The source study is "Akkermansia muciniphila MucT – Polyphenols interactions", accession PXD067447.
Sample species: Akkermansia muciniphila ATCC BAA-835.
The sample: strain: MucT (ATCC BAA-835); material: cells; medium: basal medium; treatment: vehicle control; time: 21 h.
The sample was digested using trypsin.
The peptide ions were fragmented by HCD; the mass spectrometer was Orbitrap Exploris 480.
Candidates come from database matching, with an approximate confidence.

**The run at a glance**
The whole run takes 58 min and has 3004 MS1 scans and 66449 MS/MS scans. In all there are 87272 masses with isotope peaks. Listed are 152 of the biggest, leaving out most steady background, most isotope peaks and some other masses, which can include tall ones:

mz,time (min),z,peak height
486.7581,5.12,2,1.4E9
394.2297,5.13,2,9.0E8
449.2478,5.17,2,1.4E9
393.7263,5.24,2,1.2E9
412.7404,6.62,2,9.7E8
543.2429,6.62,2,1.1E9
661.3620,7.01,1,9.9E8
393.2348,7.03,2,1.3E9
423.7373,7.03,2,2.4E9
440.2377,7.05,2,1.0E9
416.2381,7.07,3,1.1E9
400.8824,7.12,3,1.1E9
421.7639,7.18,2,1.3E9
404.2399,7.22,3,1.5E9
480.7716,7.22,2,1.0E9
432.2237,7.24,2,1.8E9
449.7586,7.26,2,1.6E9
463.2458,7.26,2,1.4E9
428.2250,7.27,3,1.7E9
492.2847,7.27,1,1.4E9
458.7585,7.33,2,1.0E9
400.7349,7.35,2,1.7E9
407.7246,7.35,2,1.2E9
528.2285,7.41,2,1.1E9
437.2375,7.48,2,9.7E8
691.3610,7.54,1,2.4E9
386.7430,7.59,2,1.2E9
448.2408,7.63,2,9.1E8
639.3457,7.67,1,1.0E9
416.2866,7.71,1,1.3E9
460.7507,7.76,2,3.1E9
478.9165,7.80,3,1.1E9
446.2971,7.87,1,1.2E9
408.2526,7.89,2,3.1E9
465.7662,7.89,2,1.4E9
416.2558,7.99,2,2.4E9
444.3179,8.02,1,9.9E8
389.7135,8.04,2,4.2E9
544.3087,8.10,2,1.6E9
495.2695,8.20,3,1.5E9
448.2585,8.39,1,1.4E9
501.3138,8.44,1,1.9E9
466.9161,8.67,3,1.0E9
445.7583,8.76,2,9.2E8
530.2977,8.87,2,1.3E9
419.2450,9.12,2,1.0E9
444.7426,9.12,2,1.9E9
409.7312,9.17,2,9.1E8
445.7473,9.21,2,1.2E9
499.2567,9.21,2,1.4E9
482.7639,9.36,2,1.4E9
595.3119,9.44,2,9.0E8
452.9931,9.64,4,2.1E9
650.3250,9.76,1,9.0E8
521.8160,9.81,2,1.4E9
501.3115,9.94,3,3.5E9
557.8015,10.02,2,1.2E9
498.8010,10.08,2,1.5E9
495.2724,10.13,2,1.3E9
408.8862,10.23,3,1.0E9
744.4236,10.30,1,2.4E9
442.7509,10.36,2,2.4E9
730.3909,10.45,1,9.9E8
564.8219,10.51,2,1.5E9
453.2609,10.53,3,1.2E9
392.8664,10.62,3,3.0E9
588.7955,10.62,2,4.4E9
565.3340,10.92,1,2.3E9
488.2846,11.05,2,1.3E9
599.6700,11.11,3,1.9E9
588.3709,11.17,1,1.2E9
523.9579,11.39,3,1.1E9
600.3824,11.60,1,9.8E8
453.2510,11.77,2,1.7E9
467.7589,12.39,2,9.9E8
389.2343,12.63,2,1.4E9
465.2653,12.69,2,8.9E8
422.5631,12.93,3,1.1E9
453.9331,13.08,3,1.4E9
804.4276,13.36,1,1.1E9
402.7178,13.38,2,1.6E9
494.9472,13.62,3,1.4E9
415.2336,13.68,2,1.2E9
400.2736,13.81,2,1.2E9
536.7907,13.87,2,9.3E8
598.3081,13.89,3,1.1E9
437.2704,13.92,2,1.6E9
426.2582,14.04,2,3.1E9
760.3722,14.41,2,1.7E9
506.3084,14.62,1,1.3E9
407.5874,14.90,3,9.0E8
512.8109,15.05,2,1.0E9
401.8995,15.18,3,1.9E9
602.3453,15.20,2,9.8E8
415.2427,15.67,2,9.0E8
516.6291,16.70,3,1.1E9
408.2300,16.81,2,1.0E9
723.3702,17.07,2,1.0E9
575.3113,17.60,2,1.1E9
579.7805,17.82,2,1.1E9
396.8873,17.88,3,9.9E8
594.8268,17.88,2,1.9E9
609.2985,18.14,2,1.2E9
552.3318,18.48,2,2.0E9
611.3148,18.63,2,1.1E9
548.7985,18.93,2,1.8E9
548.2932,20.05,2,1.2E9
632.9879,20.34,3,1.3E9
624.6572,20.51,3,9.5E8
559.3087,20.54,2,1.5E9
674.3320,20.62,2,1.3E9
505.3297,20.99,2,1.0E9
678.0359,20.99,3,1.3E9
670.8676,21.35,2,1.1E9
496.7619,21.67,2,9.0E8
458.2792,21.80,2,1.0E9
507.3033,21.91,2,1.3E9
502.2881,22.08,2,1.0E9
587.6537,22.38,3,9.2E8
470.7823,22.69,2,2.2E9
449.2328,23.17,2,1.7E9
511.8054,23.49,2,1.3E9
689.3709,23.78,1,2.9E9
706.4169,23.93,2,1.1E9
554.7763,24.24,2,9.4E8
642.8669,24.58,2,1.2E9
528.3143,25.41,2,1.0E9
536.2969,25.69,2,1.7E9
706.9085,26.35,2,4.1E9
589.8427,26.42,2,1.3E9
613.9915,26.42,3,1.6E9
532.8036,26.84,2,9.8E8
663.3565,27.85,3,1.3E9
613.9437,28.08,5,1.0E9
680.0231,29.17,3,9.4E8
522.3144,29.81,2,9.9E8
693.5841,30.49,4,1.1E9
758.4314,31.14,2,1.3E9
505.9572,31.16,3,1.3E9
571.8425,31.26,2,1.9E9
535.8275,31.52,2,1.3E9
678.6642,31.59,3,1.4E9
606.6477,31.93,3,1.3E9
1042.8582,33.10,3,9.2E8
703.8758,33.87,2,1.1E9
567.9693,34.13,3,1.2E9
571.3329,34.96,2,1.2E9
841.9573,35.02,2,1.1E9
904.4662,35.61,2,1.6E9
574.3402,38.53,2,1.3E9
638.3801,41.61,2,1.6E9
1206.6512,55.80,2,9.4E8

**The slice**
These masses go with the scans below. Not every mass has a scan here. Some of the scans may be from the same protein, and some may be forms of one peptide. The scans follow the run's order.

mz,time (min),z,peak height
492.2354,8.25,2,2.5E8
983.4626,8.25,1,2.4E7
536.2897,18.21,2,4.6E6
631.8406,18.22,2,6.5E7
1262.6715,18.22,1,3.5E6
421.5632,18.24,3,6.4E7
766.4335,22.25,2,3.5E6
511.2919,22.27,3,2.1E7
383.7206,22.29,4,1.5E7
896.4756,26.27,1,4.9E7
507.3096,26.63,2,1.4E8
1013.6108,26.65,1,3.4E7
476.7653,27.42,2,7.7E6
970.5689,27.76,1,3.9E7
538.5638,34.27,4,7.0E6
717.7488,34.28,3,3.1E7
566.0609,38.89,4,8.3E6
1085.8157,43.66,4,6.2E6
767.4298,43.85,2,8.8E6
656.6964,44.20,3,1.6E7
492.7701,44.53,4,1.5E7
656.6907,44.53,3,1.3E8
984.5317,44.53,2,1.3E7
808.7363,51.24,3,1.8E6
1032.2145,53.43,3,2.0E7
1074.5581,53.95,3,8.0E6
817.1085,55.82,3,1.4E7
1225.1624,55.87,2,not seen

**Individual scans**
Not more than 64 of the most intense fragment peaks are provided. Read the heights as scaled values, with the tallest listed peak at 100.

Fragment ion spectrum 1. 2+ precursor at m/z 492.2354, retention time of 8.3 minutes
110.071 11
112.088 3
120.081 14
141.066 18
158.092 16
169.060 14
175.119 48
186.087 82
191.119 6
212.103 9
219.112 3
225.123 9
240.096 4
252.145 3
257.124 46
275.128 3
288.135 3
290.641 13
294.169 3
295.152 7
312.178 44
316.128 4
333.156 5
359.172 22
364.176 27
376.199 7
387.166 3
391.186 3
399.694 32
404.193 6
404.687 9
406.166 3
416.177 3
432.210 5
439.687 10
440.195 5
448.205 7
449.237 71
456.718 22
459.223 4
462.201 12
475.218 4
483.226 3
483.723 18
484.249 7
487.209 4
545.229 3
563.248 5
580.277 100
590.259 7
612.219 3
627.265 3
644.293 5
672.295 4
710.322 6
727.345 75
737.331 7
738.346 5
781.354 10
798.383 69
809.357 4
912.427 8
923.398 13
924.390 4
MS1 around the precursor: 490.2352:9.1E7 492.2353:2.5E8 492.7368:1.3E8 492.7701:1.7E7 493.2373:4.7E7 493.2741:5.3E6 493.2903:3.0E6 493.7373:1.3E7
Best candidate: ANAFMHHR, confident, 99%
Protein: ATPase associated with various cellular activities AAA_3 (Amuc_1781, B2UMP3)
Fragment matches: 175.119 (y1), 312.178 (y2), 449.237 (y3), 580.277 (y4), 290.641 (y4++), 727.345 (y5), 364.176 (y5++), 798.383 (y6), 399.694 (y6++), 912.427 (y7), 456.718 (y7++), 186.087 (b2), 257.124 (b3), 404.193 (b4), 672.295 (b6), 809.357 (b7), 294.169 (y2-H2O), 295.152 (y2-NH3), 432.210 (y3-NH3), 563.248 (y4-NH3), 710.322 (y5-NH3), 781.354 (y6-NH3), 391.186 (y6-NH3++), 448.205 (y7-NH3++), 169.060 (b2-NH3), 240.096 (b3-NH3), 387.166 (b4-NH3), 158.092 (a2), 376.199 (a4), 644.293 (a6), 483.226 (precursor-H2O++), 483.723 (precursor-NH3++), 191.119 (AF-CO internal), 219.112 (AF internal), 333.156 (NAF internal), 406.166 (MHH internal), 416.177 (FMH internal), 487.209 (AFMH internal), 110.071 (imm. H), 112.088 (imm. R-NH3), 120.081 (imm. F)

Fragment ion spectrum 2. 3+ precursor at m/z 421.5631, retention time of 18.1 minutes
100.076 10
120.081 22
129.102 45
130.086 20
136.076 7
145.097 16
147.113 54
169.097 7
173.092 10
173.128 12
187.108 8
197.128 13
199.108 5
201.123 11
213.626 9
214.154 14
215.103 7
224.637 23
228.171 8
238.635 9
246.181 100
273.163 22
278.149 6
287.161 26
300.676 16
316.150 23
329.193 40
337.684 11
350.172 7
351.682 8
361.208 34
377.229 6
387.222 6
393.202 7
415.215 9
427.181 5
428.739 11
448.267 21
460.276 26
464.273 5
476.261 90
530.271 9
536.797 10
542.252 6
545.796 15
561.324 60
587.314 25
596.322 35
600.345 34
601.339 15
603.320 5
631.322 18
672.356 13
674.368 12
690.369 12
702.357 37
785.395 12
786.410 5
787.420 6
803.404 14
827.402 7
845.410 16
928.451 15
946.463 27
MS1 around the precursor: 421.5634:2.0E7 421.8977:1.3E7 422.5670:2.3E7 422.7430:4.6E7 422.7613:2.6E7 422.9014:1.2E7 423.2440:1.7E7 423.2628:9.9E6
Best candidate: ATRFPETVDVK, confident, 99%
Protein: ATPase associated with various cellular activities AAA_3 (Amuc_1781, B2UMP3)
Fragment matches: 147.113 (y1), 246.181 (y2), 361.208 (y3), 460.276 (y4), 561.324 (y5), 690.369 (y6), 787.420 (y7), 545.796 (y9++), 596.322 (y10++), 173.092 (b2), 329.193 (b3), 476.261 (b4), 238.635 (b4++), 287.161 (b5++), 702.357 (b6), 351.682 (b6++), 803.404 (b7), 129.102 (y1-H2O), 130.086 (y1-NH3), 228.171 (y2-H2O), 672.356 (y6-H2O), 536.797 (y9-H2O++), 587.314 (y10-H2O++), 785.395 (b7-H2O), 393.202 (b7-H2O++), 145.097 (a2), 448.267 (a4), 173.128 (TV-CO internal), 187.108 (VD-CO internal), 201.123 (TV internal), 215.103 (VD internal), 316.150 (TVD internal), 415.215 (TVDV internal), 530.271 (RFPE internal), 120.081 (imm. F)

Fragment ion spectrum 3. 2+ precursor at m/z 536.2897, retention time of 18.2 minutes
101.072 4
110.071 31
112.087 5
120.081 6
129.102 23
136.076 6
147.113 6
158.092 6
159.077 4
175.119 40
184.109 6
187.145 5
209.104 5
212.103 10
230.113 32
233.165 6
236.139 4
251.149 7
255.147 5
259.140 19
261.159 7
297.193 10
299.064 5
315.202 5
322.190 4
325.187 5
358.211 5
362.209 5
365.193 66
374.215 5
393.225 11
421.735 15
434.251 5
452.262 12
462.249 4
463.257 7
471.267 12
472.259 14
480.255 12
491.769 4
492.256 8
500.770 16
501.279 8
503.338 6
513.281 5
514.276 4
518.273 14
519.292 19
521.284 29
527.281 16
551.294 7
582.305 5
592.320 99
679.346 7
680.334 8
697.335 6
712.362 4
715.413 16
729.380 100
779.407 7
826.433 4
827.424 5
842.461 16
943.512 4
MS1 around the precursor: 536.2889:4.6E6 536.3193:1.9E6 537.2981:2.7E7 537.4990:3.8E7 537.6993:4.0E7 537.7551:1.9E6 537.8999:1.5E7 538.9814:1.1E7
Best candidate: AGTLHAQFAR, confident, 99%
Protein: ATPase associated with various cellular activities AAA_3 (Amuc_1781, B2UMP3)
Fragment matches: 175.119 (y1), 393.225 (y3), 521.284 (y4), 592.320 (y5), 729.380 (y6), 365.193 (y6++), 842.461 (y7), 421.735 (y7++), 943.512 (y8), 472.259 (y8++), 500.770 (y9++), 230.113 (b3), 480.255 (b5), 551.294 (b6), 679.346 (b7), 158.092 (y1-NH3), 463.257 (y8-H2O++), 491.769 (y9-H2O++), 492.256 (y9-NH3++), 212.103 (b3-H2O), 325.187 (b4-H2O), 462.249 (b5-H2O), 101.072 (a2), 452.262 (a5), 527.281 (precursor-H2O++), 159.077 (GT internal), 209.104 (HA internal), 251.149 (LH internal), 322.190 (LHA internal), 110.071 (imm. H), 112.087 (imm. R-NH3), 120.081 (imm. F)

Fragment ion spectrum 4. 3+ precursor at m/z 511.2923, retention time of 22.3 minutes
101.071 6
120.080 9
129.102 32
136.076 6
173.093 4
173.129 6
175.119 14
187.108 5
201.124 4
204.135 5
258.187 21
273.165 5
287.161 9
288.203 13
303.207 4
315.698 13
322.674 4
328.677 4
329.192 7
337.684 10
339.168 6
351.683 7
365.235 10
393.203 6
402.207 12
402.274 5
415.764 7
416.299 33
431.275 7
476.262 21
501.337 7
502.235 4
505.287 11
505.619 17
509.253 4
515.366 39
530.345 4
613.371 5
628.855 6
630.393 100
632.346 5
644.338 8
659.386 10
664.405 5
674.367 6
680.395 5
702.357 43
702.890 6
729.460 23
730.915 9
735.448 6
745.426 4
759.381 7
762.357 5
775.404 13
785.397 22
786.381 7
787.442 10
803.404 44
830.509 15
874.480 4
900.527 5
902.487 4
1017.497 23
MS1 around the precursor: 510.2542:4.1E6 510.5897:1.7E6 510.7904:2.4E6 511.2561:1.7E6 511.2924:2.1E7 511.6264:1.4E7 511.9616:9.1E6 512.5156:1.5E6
Relative to scan 2, this peptide measures about 269.19 Da heavier. Recurring here: scan 2's b2, b3, b4, b5++, b6, b6++ and b7. Shifted by that mass: that scan's y1 to 416.299 (y3 here), y2 to 515.366 (y4 here), y3 to 630.393 (y5 here), y4 to 729.460 (y6 here), y5 to 830.509 (y7 here).
Best candidate: ATRFPETVDVKLR, confident, 99%
Protein: ATPase associated with various cellular activities AAA_3 (Amuc_1781, B2UMP3)
Fragment matches: 175.119 (y1), 288.203 (y2), 416.299 (y3), 515.366 (y4), 258.187 (y4++), 630.393 (y5), 315.698 (y5++), 729.460 (y6), 365.235 (y6++), 830.509 (y7), 680.395 (y11++), 730.915 (y12++), 173.093 (b2), 329.192 (b3), 476.262 (b4), 287.161 (b5++), 702.357 (b6), 351.683 (b6++), 803.404 (b7), 402.207 (b7++), 1017.497 (b9), 509.253 (b9++), 613.371 (y5-NH3), 785.397 (b7-H2O), 786.381 (b7-NH3), 393.203 (b7-H2O++), 674.367 (a6), 775.404 (a7), 505.287 (precursor-H2O+++), 505.619 (precursor-NH3+++), 173.129 (TV-CO internal), 201.124 (TV internal), 120.080 (imm. F)

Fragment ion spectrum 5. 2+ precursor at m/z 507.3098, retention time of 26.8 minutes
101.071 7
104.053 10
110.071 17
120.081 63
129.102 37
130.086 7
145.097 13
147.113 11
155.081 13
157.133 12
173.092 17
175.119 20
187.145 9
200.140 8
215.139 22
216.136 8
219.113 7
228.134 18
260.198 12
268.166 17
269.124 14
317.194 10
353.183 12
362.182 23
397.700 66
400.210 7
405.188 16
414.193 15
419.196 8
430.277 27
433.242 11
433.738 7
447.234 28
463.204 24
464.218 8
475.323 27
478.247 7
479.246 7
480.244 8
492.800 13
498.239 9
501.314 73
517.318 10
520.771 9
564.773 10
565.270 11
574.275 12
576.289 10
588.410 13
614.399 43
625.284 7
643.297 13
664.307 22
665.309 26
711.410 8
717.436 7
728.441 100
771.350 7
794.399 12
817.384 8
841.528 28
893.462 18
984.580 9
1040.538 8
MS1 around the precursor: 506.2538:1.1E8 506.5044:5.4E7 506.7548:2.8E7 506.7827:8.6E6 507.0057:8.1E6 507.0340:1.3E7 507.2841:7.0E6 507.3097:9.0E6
Best candidate: ATINLALAAR, confident, 99%
Protein: ATPase associated with various cellular activities AAA_3 (Amuc_1781, B2UMP3)
Fragment matches: 175.119 (y1), 317.194 (y3), 430.277 (y4), 501.314 (y5), 614.399 (y6), 728.441 (y7), 841.528 (y8), 173.092 (b2), 711.410 (y7-NH3), 155.081 (b2-H2O), 268.166 (b3-H2O), 145.097 (a2)
Likely co-fragmented peptide: HTSHLFAVFPGNQISKLK [z=4] - 147.113 (y1), 260.198 (y2), 463.204 (b4), 475.323 (y4), 576.289 (b5), 588.410 (y5), 794.399 (b7), 893.462 (b8), 984.580 (y9)

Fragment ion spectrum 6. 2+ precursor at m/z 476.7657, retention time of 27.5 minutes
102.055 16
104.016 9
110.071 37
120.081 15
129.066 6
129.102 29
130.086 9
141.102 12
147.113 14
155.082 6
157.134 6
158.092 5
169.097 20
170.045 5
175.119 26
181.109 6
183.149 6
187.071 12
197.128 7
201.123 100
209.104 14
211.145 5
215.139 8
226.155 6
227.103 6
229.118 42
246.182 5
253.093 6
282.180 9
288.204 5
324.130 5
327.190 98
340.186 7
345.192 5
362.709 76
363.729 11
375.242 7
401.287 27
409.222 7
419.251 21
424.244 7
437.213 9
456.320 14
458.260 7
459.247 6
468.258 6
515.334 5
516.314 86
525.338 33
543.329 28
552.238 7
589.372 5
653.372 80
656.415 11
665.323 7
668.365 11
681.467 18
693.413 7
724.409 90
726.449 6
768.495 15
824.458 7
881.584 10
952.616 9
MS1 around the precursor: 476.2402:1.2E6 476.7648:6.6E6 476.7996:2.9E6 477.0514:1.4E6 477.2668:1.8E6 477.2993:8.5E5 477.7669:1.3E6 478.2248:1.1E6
Best candidate: DLAHDILR, confident, 99%
Protein: ATPase associated with various cellular activities AAA_3 (Amuc_1781, B2UMP3)
Fragment matches: 175.119 (y1), 288.204 (y2), 401.287 (y3), 516.314 (y4), 653.372 (y5), 327.190 (y5++), 724.409 (y6), 362.709 (y6++), 419.251 (y7++), 229.118 (b2), 437.213 (b4), 552.238 (b5), 665.323 (b6), 158.092 (y1-NH3), 201.123 (a2), 409.222 (a4), 181.109 (AH-CO internal), 209.104 (AH internal), 253.093 (HD internal), 324.130 (AHD internal), 110.071 (imm. H)
Likely co-fragmented peptide: KVFPAIAGAPALSPKPLVK [z=4] - 147.113 (y1), 246.182 (y2), 375.242 (b3), 456.320 (y4), 543.329 (b5), 656.415 (b6), 681.467 (y6), 768.495 (y7), 881.584 (y8), 952.616 (y9)

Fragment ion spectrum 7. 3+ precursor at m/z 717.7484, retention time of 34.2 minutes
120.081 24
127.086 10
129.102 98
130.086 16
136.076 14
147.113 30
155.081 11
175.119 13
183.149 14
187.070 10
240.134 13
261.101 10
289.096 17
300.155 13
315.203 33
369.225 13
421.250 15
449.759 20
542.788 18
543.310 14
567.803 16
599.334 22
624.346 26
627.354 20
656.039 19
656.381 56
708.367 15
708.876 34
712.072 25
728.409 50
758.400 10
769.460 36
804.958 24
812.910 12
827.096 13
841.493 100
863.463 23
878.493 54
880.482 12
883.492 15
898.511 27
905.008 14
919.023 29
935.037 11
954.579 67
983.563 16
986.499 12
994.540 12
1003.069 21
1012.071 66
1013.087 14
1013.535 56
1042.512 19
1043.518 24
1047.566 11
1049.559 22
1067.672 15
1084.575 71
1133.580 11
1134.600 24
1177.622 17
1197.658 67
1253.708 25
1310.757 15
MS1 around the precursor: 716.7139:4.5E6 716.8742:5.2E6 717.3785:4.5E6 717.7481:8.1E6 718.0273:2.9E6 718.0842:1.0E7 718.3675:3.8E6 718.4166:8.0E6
Best candidate: KGPIFANLILADEINRAPAK, confident, 99%
Protein: ATPase associated with various cellular activities AAA_3 (Amuc_1781, B2UMP3)
Fragment matches: 147.113 (y1), 315.203 (y3), 656.381 (y6), 769.460 (y7), 898.511 (y8), 449.759 (y8++), 1013.535 (y9), 1084.575 (y10), 542.788 (y10++), 1197.658 (y11), 599.334 (y11++), 1310.757 (y12), 804.958 (y15++), 878.493 (y16++), 935.037 (y17++), 983.563 (y18++), 656.039 (y18+++), 1012.071 (y19++), 728.409 (b7), 841.493 (b8), 421.250 (b8++), 954.579 (b9), 1067.672 (b10), 883.492 (b16++), 919.023 (b17++), 1003.069 (b19++), 129.102 (y1-H2O), 130.086 (y1-NH3), 994.540 (b19-NH3++), 712.072 (precursor-NH3+++), 127.086 (GP-CO internal), 155.081 (GP internal), 187.070 (AD internal), 240.134 (APA internal), 300.155 (LAD internal), 120.081 (imm. F)

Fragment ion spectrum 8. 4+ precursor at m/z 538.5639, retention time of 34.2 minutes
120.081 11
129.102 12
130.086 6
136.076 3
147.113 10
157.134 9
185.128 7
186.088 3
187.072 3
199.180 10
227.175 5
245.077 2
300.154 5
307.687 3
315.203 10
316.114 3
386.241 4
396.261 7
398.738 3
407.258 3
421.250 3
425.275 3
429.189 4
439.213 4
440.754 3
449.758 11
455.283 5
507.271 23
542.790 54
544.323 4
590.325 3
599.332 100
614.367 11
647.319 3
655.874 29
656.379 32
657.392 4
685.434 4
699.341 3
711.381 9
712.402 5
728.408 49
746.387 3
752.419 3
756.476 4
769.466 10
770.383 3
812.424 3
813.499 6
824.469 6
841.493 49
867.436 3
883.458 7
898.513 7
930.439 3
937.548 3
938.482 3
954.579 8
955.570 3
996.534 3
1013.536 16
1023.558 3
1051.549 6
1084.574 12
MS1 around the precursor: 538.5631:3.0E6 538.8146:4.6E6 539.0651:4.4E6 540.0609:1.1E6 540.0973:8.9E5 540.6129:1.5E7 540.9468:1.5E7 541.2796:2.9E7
The same neutral mass as scan 7, in a different charge state and at about the same time. Recurring here: scan 7's y6, y7, y8, y8++, y9, y10, y10++ and y11++.
Best candidate: KGPIFANLILADEINRAPAK, confident, 99%
Protein: ATPase associated with various cellular activities AAA_3 (Amuc_1781, B2UMP3)
Fragment matches: 147.113 (y1), 315.203 (y3), 386.241 (y4), 656.379 (y6), 769.466 (y7), 898.513 (y8), 449.758 (y8++), 1013.536 (y9), 507.271 (y9++), 1084.574 (y10), 542.790 (y10++), 599.332 (y11++), 655.874 (y12++), 396.261 (b4), 614.367 (b6), 307.687 (b6++), 728.408 (b7), 841.493 (b8), 421.250 (b8++), 954.579 (b9), 129.102 (y1-H2O), 130.086 (y1-NH3), 440.754 (y8-H2O++), 590.325 (y11-H2O++), 711.381 (b7-NH3), 824.469 (b8-NH3), 937.548 (b9-NH3), 813.499 (a8), 157.134 (LA-CO internal), 185.128 (LA internal), 186.088 (AN internal), 187.072 (AD internal), 199.180 (LI-CO internal), 227.175 (LI internal), 245.077 (DE internal), 300.154 (LAD internal), 316.114 (ADE internal), 120.081 (imm. F)

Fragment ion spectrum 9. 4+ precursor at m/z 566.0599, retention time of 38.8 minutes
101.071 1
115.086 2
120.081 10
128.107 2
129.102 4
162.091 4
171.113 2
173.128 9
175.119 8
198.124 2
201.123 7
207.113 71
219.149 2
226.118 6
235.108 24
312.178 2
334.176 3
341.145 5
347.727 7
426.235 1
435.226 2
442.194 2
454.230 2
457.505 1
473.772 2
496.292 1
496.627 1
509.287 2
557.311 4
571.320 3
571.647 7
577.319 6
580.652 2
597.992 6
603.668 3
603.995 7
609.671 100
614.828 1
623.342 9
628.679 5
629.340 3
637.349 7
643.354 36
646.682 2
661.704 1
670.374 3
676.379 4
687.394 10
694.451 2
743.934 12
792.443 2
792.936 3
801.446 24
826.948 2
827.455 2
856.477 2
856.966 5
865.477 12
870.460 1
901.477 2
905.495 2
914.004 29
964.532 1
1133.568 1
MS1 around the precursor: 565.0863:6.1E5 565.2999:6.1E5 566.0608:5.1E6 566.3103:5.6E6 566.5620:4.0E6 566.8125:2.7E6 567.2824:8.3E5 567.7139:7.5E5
Best candidate: SFVTPQDIKDLAHDILRHR, confident, 99%
Protein: ATPase associated with various cellular activities AAA_3 (Amuc_1781, B2UMP3)
Fragment matches: 175.119 (y1), 312.178 (y2), 694.451 (y5), 347.727 (y5++), 473.772 (y7++), 509.287 (y8++), 623.342 (y10++), 687.394 (y11++), 743.934 (y12++), 496.292 (y12+++), 801.446 (y13++), 865.477 (y14++), 577.319 (y14+++), 914.004 (y15++), 609.671 (y15+++), 964.532 (y16++), 643.354 (y16+++), 676.379 (y17+++), 235.108 (b2), 334.176 (b3), 435.226 (b4), 792.443 (y6-NH3), 557.311 (y9-NH3++), 614.828 (y10-NH3++), 792.936 (y13-NH3++), 856.477 (y14-H2O++), 856.966 (y14-NH3++), 905.495 (y15-NH3++), 207.113 (a2), 173.128 (VT-CO internal), 198.124 (PQ-CO internal), 201.123 (VT internal), 226.118 (PQ internal), 341.145 (PQD internal), 426.235 (VTPQ internal), 442.194 (TPQD internal), 454.230 (PQDI internal), 101.071 (imm. Q), 120.081 (imm. F), 496.627 (y12+++ isotope)

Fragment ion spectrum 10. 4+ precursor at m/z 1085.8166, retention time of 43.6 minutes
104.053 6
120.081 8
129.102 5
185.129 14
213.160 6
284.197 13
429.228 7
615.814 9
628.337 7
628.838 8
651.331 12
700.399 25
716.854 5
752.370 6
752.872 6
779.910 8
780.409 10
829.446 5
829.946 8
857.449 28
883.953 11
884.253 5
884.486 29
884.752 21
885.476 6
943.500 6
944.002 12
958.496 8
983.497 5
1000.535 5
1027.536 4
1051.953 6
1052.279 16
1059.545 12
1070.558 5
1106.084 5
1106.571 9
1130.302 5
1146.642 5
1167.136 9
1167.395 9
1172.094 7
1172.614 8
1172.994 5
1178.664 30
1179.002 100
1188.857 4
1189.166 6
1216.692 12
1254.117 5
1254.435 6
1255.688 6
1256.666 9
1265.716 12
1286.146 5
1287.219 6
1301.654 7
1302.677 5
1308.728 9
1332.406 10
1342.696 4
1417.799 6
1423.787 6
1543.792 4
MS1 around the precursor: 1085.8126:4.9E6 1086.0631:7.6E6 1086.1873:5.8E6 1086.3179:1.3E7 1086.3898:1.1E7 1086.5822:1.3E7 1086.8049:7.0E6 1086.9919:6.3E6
Best candidate: VLVTYPTREEELQVLDLMASSAKPPETSPVTTPEQVAASR, fairly confident, 90%
Protein: ATPase associated with various cellular activities AAA_3 (Amuc_1781, B2UMP3)
Fragment matches: 857.449 (y8), 429.228 (y8++), 958.496 (y9), 1059.545 (y10), 628.337 (y12++), 1342.696 (y13), 883.953 (y17++), 1070.558 (y21++), 213.160 (b2), 779.910 (b13++), 829.446 (b14++), 943.500 (b16++), 104.053 (imm. M), 628.838 (y12++ isotope), 780.409 (b13++ isotope), 829.946 (b14++ isotope), 944.002 (b16++ isotope)

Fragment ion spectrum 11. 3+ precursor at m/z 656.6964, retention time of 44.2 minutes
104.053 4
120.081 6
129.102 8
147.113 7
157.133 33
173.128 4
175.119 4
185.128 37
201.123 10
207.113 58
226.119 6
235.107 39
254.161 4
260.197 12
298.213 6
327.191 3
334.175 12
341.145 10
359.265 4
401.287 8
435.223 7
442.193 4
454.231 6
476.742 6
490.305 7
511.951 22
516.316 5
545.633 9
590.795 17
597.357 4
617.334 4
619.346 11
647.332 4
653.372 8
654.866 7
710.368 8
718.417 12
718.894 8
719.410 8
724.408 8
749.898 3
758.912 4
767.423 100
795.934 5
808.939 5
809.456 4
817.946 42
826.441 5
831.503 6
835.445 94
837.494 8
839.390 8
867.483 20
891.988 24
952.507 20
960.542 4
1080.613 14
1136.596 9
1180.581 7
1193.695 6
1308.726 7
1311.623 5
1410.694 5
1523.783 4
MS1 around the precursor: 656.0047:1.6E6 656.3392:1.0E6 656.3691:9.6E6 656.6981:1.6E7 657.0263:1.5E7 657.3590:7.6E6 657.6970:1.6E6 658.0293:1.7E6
Against scan 9, this peptide measures about 293.14 Da lighter. Shared peaks include that scan's b2, b3, b4 and y1. Moved by the same mass, divided by the ion's charge: scan 9's y12++ to 597.357 (y10++ here), y13++ to 654.866 (y11++ here), y14++ to 718.894 (y12++ here), y15++ to 767.423 (y13++ here), y16++ to 817.946 (y14++ here).
Best candidate: SFVTPQDIKDLAHDILR, fairly confident, 90%
Protein: ATPase associated with various cellular activities AAA_3 (Amuc_1781, B2UMP3)
Fragment matches: 175.119 (y1), 401.287 (y3), 516.316 (y4), 653.372 (y5), 327.191 (y5++), 724.408 (y6), 837.494 (y7), 1080.613 (y9), 1193.695 (y10), 597.357 (y10++), 1308.726 (y11), 654.866 (y11++), 718.894 (y12++), 767.423 (y13++), 817.946 (y14++), 545.633 (y14+++), 867.483 (y15++), 235.107 (b2), 334.175 (b3), 435.223 (b4), 758.912 (y13-NH3++), 808.939 (y14-H2O++), 207.113 (a2), 173.128 (VT-CO internal), 201.123 (VT internal), 226.119 (PQ internal), 341.145 (PQD internal), 442.193 (TPQD internal), 454.231 (PQDI internal), 120.081 (imm. F)
Likely co-fragmented peptide: ALIPRPETEELVEMVLK [z=3] - 147.113 (y1), 185.128 (b2), 260.197 (y2), 298.213 (b3), 359.265 (y3), 490.305 (y4), 619.346 (y5), 718.417 (y6), 831.503 (y7), 960.542 (y8), 1136.596 (b10)

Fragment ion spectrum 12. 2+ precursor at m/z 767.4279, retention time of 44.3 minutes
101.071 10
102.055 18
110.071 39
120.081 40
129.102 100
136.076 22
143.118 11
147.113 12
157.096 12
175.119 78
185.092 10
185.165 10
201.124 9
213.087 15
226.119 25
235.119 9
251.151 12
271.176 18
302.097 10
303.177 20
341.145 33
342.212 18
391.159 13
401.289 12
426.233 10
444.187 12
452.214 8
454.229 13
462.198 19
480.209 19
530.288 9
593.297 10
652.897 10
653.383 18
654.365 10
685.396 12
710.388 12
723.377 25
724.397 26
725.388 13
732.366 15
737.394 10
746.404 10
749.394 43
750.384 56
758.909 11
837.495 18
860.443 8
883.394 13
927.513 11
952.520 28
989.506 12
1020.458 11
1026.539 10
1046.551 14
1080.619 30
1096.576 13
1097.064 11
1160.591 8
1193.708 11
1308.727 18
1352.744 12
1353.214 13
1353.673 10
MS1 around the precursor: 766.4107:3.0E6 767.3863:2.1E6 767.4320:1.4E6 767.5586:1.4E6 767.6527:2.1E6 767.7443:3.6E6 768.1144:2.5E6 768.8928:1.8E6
Against scan 11, this peptide measures about 434.23 Da lighter. Recurring here: scan 11's y1, y3, y7, y9, y10 and y11.
Best candidate: PQDIKDLAHDILR, confident, 99%
Protein: ATPase associated with various cellular activities AAA_3 (Amuc_1781, B2UMP3)
Fragment matches: 175.119 (y1), 401.289 (y3), 837.495 (y7), 952.520 (y8), 1080.619 (y9), 1193.708 (y10), 1308.727 (y11), 226.119 (b2), 341.145 (b3), 454.229 (b4), 271.176 (y2-NH3), 710.388 (y12-NH3++), 426.233 (a4), 758.909 (precursor-NH3++), 101.071 (imm. Q), 110.071 (imm. H)

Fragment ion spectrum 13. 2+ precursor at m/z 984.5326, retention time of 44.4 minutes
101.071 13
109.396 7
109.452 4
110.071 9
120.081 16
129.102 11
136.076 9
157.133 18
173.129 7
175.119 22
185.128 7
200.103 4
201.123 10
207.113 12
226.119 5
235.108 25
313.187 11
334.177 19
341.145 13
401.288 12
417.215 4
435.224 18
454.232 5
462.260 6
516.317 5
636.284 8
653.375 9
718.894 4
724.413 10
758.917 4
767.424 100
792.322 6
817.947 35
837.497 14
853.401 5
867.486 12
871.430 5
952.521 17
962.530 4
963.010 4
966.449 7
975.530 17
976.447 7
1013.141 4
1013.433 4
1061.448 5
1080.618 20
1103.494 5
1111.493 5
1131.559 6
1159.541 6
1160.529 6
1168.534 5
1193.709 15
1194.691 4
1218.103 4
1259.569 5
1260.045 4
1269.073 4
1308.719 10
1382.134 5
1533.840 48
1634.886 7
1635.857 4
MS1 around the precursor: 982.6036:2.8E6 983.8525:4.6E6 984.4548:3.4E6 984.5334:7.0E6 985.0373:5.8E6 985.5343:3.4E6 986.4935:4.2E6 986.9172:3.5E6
Same neutral mass as scan 11, in a different charge state and at about the same time. The peaks in common include scan 11's y7, y9, y10, y11, y12++, y13++, y14++ and y15++.
Best candidate: SFVTPQDIKDLAHDILR, confident, 99%
Protein: ATPase associated with various cellular activities AAA_3 (Amuc_1781, B2UMP3)
Fragment matches: 175.119 (y1), 401.288 (y3), 516.317 (y4), 653.375 (y5), 724.413 (y6), 837.497 (y7), 952.521 (y8), 1080.618 (y9), 1193.709 (y10), 1308.719 (y11), 718.894 (y12++), 1533.840 (y13), 767.424 (y13++), 1634.886 (y14), 817.947 (y14++), 867.486 (y15++), 235.108 (b2), 334.177 (b3), 435.224 (b4), 1131.559 (b10), 758.917 (y13-NH3++), 417.215 (b4-H2O), 871.430 (b8-NH3), 207.113 (a2), 975.530 (precursor-H2O++), 157.133 (LA-CO internal), 173.129 (VT-CO internal), 185.128 (LA internal), 201.123 (VT internal), 226.119 (PQ internal), 341.145 (PQD internal), 454.232 (PQDI internal), 101.071 (imm. Q), 110.071 (imm. H), 120.081 (imm. F)

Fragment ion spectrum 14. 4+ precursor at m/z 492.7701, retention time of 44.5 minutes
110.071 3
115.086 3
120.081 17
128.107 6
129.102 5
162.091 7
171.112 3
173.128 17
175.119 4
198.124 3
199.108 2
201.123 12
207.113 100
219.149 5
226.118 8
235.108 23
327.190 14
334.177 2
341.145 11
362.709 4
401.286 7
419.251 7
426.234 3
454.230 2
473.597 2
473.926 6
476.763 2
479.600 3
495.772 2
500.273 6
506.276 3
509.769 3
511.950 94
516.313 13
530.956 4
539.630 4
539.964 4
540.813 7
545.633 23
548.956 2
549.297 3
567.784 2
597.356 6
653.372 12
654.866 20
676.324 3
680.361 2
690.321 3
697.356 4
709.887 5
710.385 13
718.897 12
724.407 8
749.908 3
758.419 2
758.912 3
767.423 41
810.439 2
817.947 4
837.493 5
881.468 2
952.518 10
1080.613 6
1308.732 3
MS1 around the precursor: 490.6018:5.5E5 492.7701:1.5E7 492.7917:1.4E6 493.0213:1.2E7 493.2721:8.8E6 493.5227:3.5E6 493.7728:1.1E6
Same neutral mass as scan 13, at another charge and at about the same time. Shared peaks include scan 13's y6, y7, y8, y9, y11, y12++, y13++ and y14++.
Best candidate: SFVTPQDIKDLAHDILR, confident, 99%
Protein: ATPase associated with various cellular activities AAA_3 (Amuc_1781, B2UMP3)
Fragment matches: 175.119 (y1), 401.286 (y3), 516.313 (y4), 653.372 (y5), 327.190 (y5++), 724.407 (y6), 362.709 (y6++), 837.493 (y7), 419.251 (y7++), 952.518 (y8), 476.763 (y8++), 1080.613 (y9), 540.813 (y9++), 597.356 (y10++), 1308.732 (y11), 654.866 (y11++), 718.897 (y12++), 479.600 (y12+++), 767.423 (y13++), 511.950 (y13+++), 817.947 (y14++), 545.633 (y14+++), 235.108 (b2), 334.177 (b3), 709.887 (y12-H2O++), 710.385 (y12-NH3++), 758.419 (y13-H2O++), 758.912 (y13-NH3++), 207.113 (a2), 171.112 (TP-CO internal), 173.128 (VT-CO internal), 198.124 (PQ-CO internal), 199.108 (TP internal), 201.123 (VT internal), 226.118 (PQ internal), 341.145 (PQD internal), 426.234 (VTPQ internal), 454.230 (PQDI internal), 697.356 (PQDIKD internal), 110.071 (imm. H), 120.081 (imm. F)

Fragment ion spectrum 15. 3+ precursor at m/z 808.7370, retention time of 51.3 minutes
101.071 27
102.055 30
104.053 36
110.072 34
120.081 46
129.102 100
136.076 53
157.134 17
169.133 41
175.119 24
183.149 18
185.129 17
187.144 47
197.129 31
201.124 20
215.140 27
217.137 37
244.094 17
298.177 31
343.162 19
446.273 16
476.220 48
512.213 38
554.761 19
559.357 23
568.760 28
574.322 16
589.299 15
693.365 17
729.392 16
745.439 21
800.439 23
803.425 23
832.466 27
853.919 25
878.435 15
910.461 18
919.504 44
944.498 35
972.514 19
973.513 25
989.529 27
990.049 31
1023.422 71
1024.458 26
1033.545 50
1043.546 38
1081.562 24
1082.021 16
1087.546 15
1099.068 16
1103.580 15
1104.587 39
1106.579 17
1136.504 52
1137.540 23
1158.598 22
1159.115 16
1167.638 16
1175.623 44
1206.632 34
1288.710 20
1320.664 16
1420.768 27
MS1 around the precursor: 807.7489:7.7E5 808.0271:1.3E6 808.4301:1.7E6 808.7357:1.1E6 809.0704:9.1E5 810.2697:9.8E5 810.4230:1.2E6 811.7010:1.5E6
Best candidate: MDTREFNEIIAANSSWISALR, confident, 99%
Protein: ATPase associated with various cellular activities AAA_3 (Amuc_1781, B2UMP3)
Fragment matches: 175.119 (y1), 446.273 (y4), 559.357 (y5), 745.439 (y6), 832.466 (y7), 919.504 (y8), 1033.545 (y9), 1104.587 (y10), 1175.623 (y11), 1288.710 (y12), 1023.422 (b8), 512.213 (b8++), 1136.504 (b9), 568.760 (b9++), 1087.546 (y10-NH3), 1158.598 (y11-NH3), 102.055 (imm. E), 104.053 (imm. M), 120.081 (imm. F)

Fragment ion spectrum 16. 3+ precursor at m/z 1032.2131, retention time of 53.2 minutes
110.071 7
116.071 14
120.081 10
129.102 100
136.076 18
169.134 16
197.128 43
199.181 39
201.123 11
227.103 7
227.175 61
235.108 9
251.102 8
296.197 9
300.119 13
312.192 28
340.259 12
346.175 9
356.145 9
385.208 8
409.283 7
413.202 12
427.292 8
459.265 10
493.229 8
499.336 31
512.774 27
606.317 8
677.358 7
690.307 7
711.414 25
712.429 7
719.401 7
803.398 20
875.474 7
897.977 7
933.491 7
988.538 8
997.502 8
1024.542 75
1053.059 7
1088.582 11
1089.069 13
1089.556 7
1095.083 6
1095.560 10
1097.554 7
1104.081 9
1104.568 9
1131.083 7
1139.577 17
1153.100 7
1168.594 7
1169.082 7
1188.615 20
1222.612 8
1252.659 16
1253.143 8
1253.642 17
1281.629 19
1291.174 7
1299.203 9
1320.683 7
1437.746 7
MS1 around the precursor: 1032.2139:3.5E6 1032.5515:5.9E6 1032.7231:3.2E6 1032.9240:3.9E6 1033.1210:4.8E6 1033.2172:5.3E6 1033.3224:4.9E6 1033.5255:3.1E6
Best candidate: ILLSYEAEAENISTDDVIDHILTKVPVP, fairly confident, 90%
Protein: ATPase associated with various cellular activities AAA_3 (Amuc_1781, B2UMP3)
Fragment matches: 116.071 (y1), 312.192 (y3), 988.538 (y18++), 1053.059 (y19++), 1088.582 (y20++), 1153.100 (y21++), 1188.615 (y22++), 1253.143 (y23++), 227.175 (b2), 340.259 (b3), 427.292 (b4), 719.401 (b6), 197.128 (y2-H2O), 409.283 (b4-H2O), 199.181 (a2), 296.197 (VPV internal), 493.229 (LSYE internal), 110.071 (imm. H), 136.076 (imm. Y), 1253.642 (y23++ isotope)

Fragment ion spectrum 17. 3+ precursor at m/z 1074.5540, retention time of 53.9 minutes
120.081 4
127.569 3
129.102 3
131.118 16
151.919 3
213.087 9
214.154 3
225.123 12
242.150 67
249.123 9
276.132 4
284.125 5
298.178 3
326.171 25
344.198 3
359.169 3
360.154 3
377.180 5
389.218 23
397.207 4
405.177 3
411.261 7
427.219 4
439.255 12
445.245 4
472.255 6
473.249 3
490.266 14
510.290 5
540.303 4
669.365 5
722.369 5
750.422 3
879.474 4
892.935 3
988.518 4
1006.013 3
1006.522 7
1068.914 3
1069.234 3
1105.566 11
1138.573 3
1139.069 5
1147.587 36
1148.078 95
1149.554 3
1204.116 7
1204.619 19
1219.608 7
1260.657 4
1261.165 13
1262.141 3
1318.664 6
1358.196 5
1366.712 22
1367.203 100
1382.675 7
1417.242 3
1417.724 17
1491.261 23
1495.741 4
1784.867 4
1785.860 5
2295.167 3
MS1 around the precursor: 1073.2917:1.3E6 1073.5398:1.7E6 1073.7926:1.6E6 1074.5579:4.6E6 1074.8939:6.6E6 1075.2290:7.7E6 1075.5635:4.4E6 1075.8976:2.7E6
Best candidate: IQFTPDLLPADLLGTMIYNPEERQFTAK, confident, 99%
Protein: ATPase associated with various cellular activities AAA_3 (Amuc_1781, B2UMP3)
Fragment matches: 750.422 (y6), 879.474 (y7), 1105.566 (y9), 1219.608 (y10), 1382.675 (y11), 1495.741 (y12), 1784.867 (y15), 892.935 (y15++), 1006.013 (y17++), 1147.587 (y20++), 1204.116 (y21++), 1260.657 (y22++), 1366.712 (y24++), 1417.242 (y25++), 242.150 (b2), 389.218 (b3), 490.266 (b4), 129.102 (y1-H2O), 1138.573 (y20-H2O++), 1139.069 (y20-NH3++), 1358.196 (y24-NH3++), 225.123 (b2-NH3), 472.255 (b4-H2O), 214.154 (a2), 284.125 (PAD internal), 326.171 (PDL internal), 359.169 (QFT-H2O internal), 377.180 (QFT internal), 397.207 (LPAD internal), 427.219 (TPDL internal), 439.255 (PDLL internal), 510.290 (PADLL internal), 120.081 (imm. F), 1006.522 (y17++ isotope), 1261.165 (y22++ isotope), 1785.860 (y15 isotope)

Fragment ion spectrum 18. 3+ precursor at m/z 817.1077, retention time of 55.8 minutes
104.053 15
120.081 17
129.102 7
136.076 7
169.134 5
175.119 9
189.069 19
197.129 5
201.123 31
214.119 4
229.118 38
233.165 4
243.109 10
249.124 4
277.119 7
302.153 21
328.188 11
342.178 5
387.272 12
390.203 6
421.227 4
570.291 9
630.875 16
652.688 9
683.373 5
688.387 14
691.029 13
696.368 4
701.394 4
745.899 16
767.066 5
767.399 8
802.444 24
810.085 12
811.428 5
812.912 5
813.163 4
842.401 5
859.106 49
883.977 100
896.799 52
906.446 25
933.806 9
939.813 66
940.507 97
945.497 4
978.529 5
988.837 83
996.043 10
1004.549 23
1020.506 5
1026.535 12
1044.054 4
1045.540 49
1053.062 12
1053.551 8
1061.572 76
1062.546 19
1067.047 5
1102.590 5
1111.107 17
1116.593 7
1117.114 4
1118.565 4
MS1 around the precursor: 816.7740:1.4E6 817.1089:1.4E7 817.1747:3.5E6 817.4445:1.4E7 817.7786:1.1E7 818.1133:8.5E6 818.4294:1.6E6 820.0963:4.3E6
Best candidate: DLVNQIYIDDAVRGYIVDLVR, confident, 99%
Protein: ATPase associated with various cellular activities AAA_3 (Amuc_1781, B2UMP3)
Fragment matches: 175.119 (y1), 387.272 (y3), 630.875 (y11++), 688.387 (y12++), 745.899 (y13++), 802.444 (y14++), 883.977 (y15++), 1004.549 (y17++), 1061.572 (y18++), 1111.107 (y19++), 229.118 (b2), 328.188 (b3), 570.291 (b5), 683.373 (b6), 996.043 (y17-NH3++), 1053.062 (y18-NH3++), 1102.590 (y19-NH3++), 201.123 (a2), 811.428 (precursor-NH3+++), 214.119 (VN internal), 243.109 (NQ internal), 342.178 (VNQ internal), 136.076 (imm. Y)

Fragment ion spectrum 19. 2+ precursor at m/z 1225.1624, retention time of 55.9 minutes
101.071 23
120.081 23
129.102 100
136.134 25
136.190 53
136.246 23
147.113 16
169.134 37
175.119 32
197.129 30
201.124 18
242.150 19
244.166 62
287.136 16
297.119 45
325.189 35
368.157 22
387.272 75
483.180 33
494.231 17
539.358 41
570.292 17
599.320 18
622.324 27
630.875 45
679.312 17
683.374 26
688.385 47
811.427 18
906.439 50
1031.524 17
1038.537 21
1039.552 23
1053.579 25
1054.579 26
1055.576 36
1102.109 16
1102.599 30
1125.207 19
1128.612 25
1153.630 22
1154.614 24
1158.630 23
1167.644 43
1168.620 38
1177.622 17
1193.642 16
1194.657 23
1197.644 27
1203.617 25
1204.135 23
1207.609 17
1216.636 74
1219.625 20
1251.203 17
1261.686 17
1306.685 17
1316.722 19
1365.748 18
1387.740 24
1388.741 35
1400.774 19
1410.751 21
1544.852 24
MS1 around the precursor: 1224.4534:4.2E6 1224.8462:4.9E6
The same neutral mass as scan 18, at another charge and at about the same time. Recurring here: that scan's b5, b6, y1, y3, y11++ and y12++.
Best candidate: DLVNQIYIDDAVRGYIVDLVR, fairly confident, 90%
Protein: ATPase associated with various cellular activities AAA_3 (Amuc_1781, B2UMP3)
Fragment matches: 175.119 (y1), 387.272 (y3), 630.875 (y11++), 688.385 (y12++), 1167.644 (y20++), 570.292 (b5), 683.374 (b6), 1102.109 (y19-H2O++), 1102.599 (y19-NH3++), 1158.630 (y20-H2O++), 201.124 (a2), 1216.636 (precursor-NH3++), 101.071 (imm. Q)

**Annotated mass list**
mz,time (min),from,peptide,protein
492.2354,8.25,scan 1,ANAFMHHR,ATPase associated with various cellular activities AAA_3 (B2UMP3)
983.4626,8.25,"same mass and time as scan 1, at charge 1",ANAFMHHR,ATPase associated with various cellular activities AAA_3 (B2UMP3)
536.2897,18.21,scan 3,AGTLHAQFAR,ATPase associated with various cellular activities AAA_3 (B2UMP3)
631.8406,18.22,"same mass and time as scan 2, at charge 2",ATRFPETVDVK,ATPase associated with various cellular activities AAA_3 (B2UMP3)
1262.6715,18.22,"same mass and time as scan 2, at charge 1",ATRFPETVDVK,ATPase associated with various cellular activities AAA_3 (B2UMP3)
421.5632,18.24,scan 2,ATRFPETVDVK,ATPase associated with various cellular activities AAA_3 (B2UMP3)
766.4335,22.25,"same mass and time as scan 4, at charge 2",ATRFPETVDVKLR,ATPase associated with various cellular activities AAA_3 (B2UMP3)
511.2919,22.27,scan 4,ATRFPETVDVKLR,ATPase associated with various cellular activities AAA_3 (B2UMP3)
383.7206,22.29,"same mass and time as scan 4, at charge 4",ATRFPETVDVKLR,ATPase associated with various cellular activities AAA_3 (B2UMP3)
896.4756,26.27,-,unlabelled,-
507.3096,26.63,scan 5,ATINLALAAR,ATPase associated with various cellular activities AAA_3 (B2UMP3)
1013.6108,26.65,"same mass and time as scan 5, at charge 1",ATINLALAAR,ATPase associated with various cellular activities AAA_3 (B2UMP3)
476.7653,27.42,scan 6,DLAHDILR,ATPase associated with various cellular activities AAA_3 (B2UMP3)
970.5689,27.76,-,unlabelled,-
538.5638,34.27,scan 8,KGPIFANLILADEINRAPAK,ATPase associated with various cellular activities AAA_3 (B2UMP3)
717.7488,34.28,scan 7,KGPIFANLILADEINRAPAK,ATPase associated with various cellular activities AAA_3 (B2UMP3)
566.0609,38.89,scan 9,SFVTPQDIKDLAHDILRHR,ATPase associated with various cellular activities AAA_3 (B2UMP3)
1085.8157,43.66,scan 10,VLVTYPTREEELQVLDLMASSAKPPETSPVTTPEQVAASR,ATPase associated with various cellular activities AAA_3 (B2UMP3)
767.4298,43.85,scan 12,PQDIKDLAHDILR,ATPase associated with various cellular activities AAA_3 (B2UMP3)
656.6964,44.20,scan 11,SFVTPQDIKDLAHDILR,ATPase associated with various cellular activities AAA_3 (B2UMP3)
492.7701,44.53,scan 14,SFVTPQDIKDLAHDILR,ATPase associated with various cellular activities AAA_3 (B2UMP3)
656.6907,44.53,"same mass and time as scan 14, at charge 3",SFVTPQDIKDLAHDILR,ATPase associated with various cellular activities AAA_3 (B2UMP3)
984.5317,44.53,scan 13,SFVTPQDIKDLAHDILR,ATPase associated with various cellular activities AAA_3 (B2UMP3)
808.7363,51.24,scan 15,MDTREFNEIIAANSSWISALR,ATPase associated with various cellular activities AAA_3 (B2UMP3)
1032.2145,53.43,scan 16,ILLSYEAEAENISTDDVIDHILTKVPVP,ATPase associated with various cellular activities AAA_3 (B2UMP3)
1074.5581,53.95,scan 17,IQFTPDLLPADLLGTMIYNPEERQFTAK,ATPase associated with various cellular activities AAA_3 (B2UMP3)
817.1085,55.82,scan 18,DLVNQIYIDDAVRGYIVDLVR,ATPase associated with various cellular activities AAA_3 (B2UMP3)
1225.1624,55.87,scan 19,DLVNQIYIDDAVRGYIVDLVR,ATPase associated with various cellular activities AAA_3 (B2UMP3)

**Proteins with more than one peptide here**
- Scans 1, 2, 3, 4, 5, 6, 7, 8, 9, 10, 11, 12, 13, 14, 15, 16, 17, 18 and 19: 15 peptides of ATPase associated with various cellular activities AAA_3 (Amuc_1781, B2UMP3). These scans cover residues 1-21, 66-123, 179-252 and 263-327 of its 327 residues.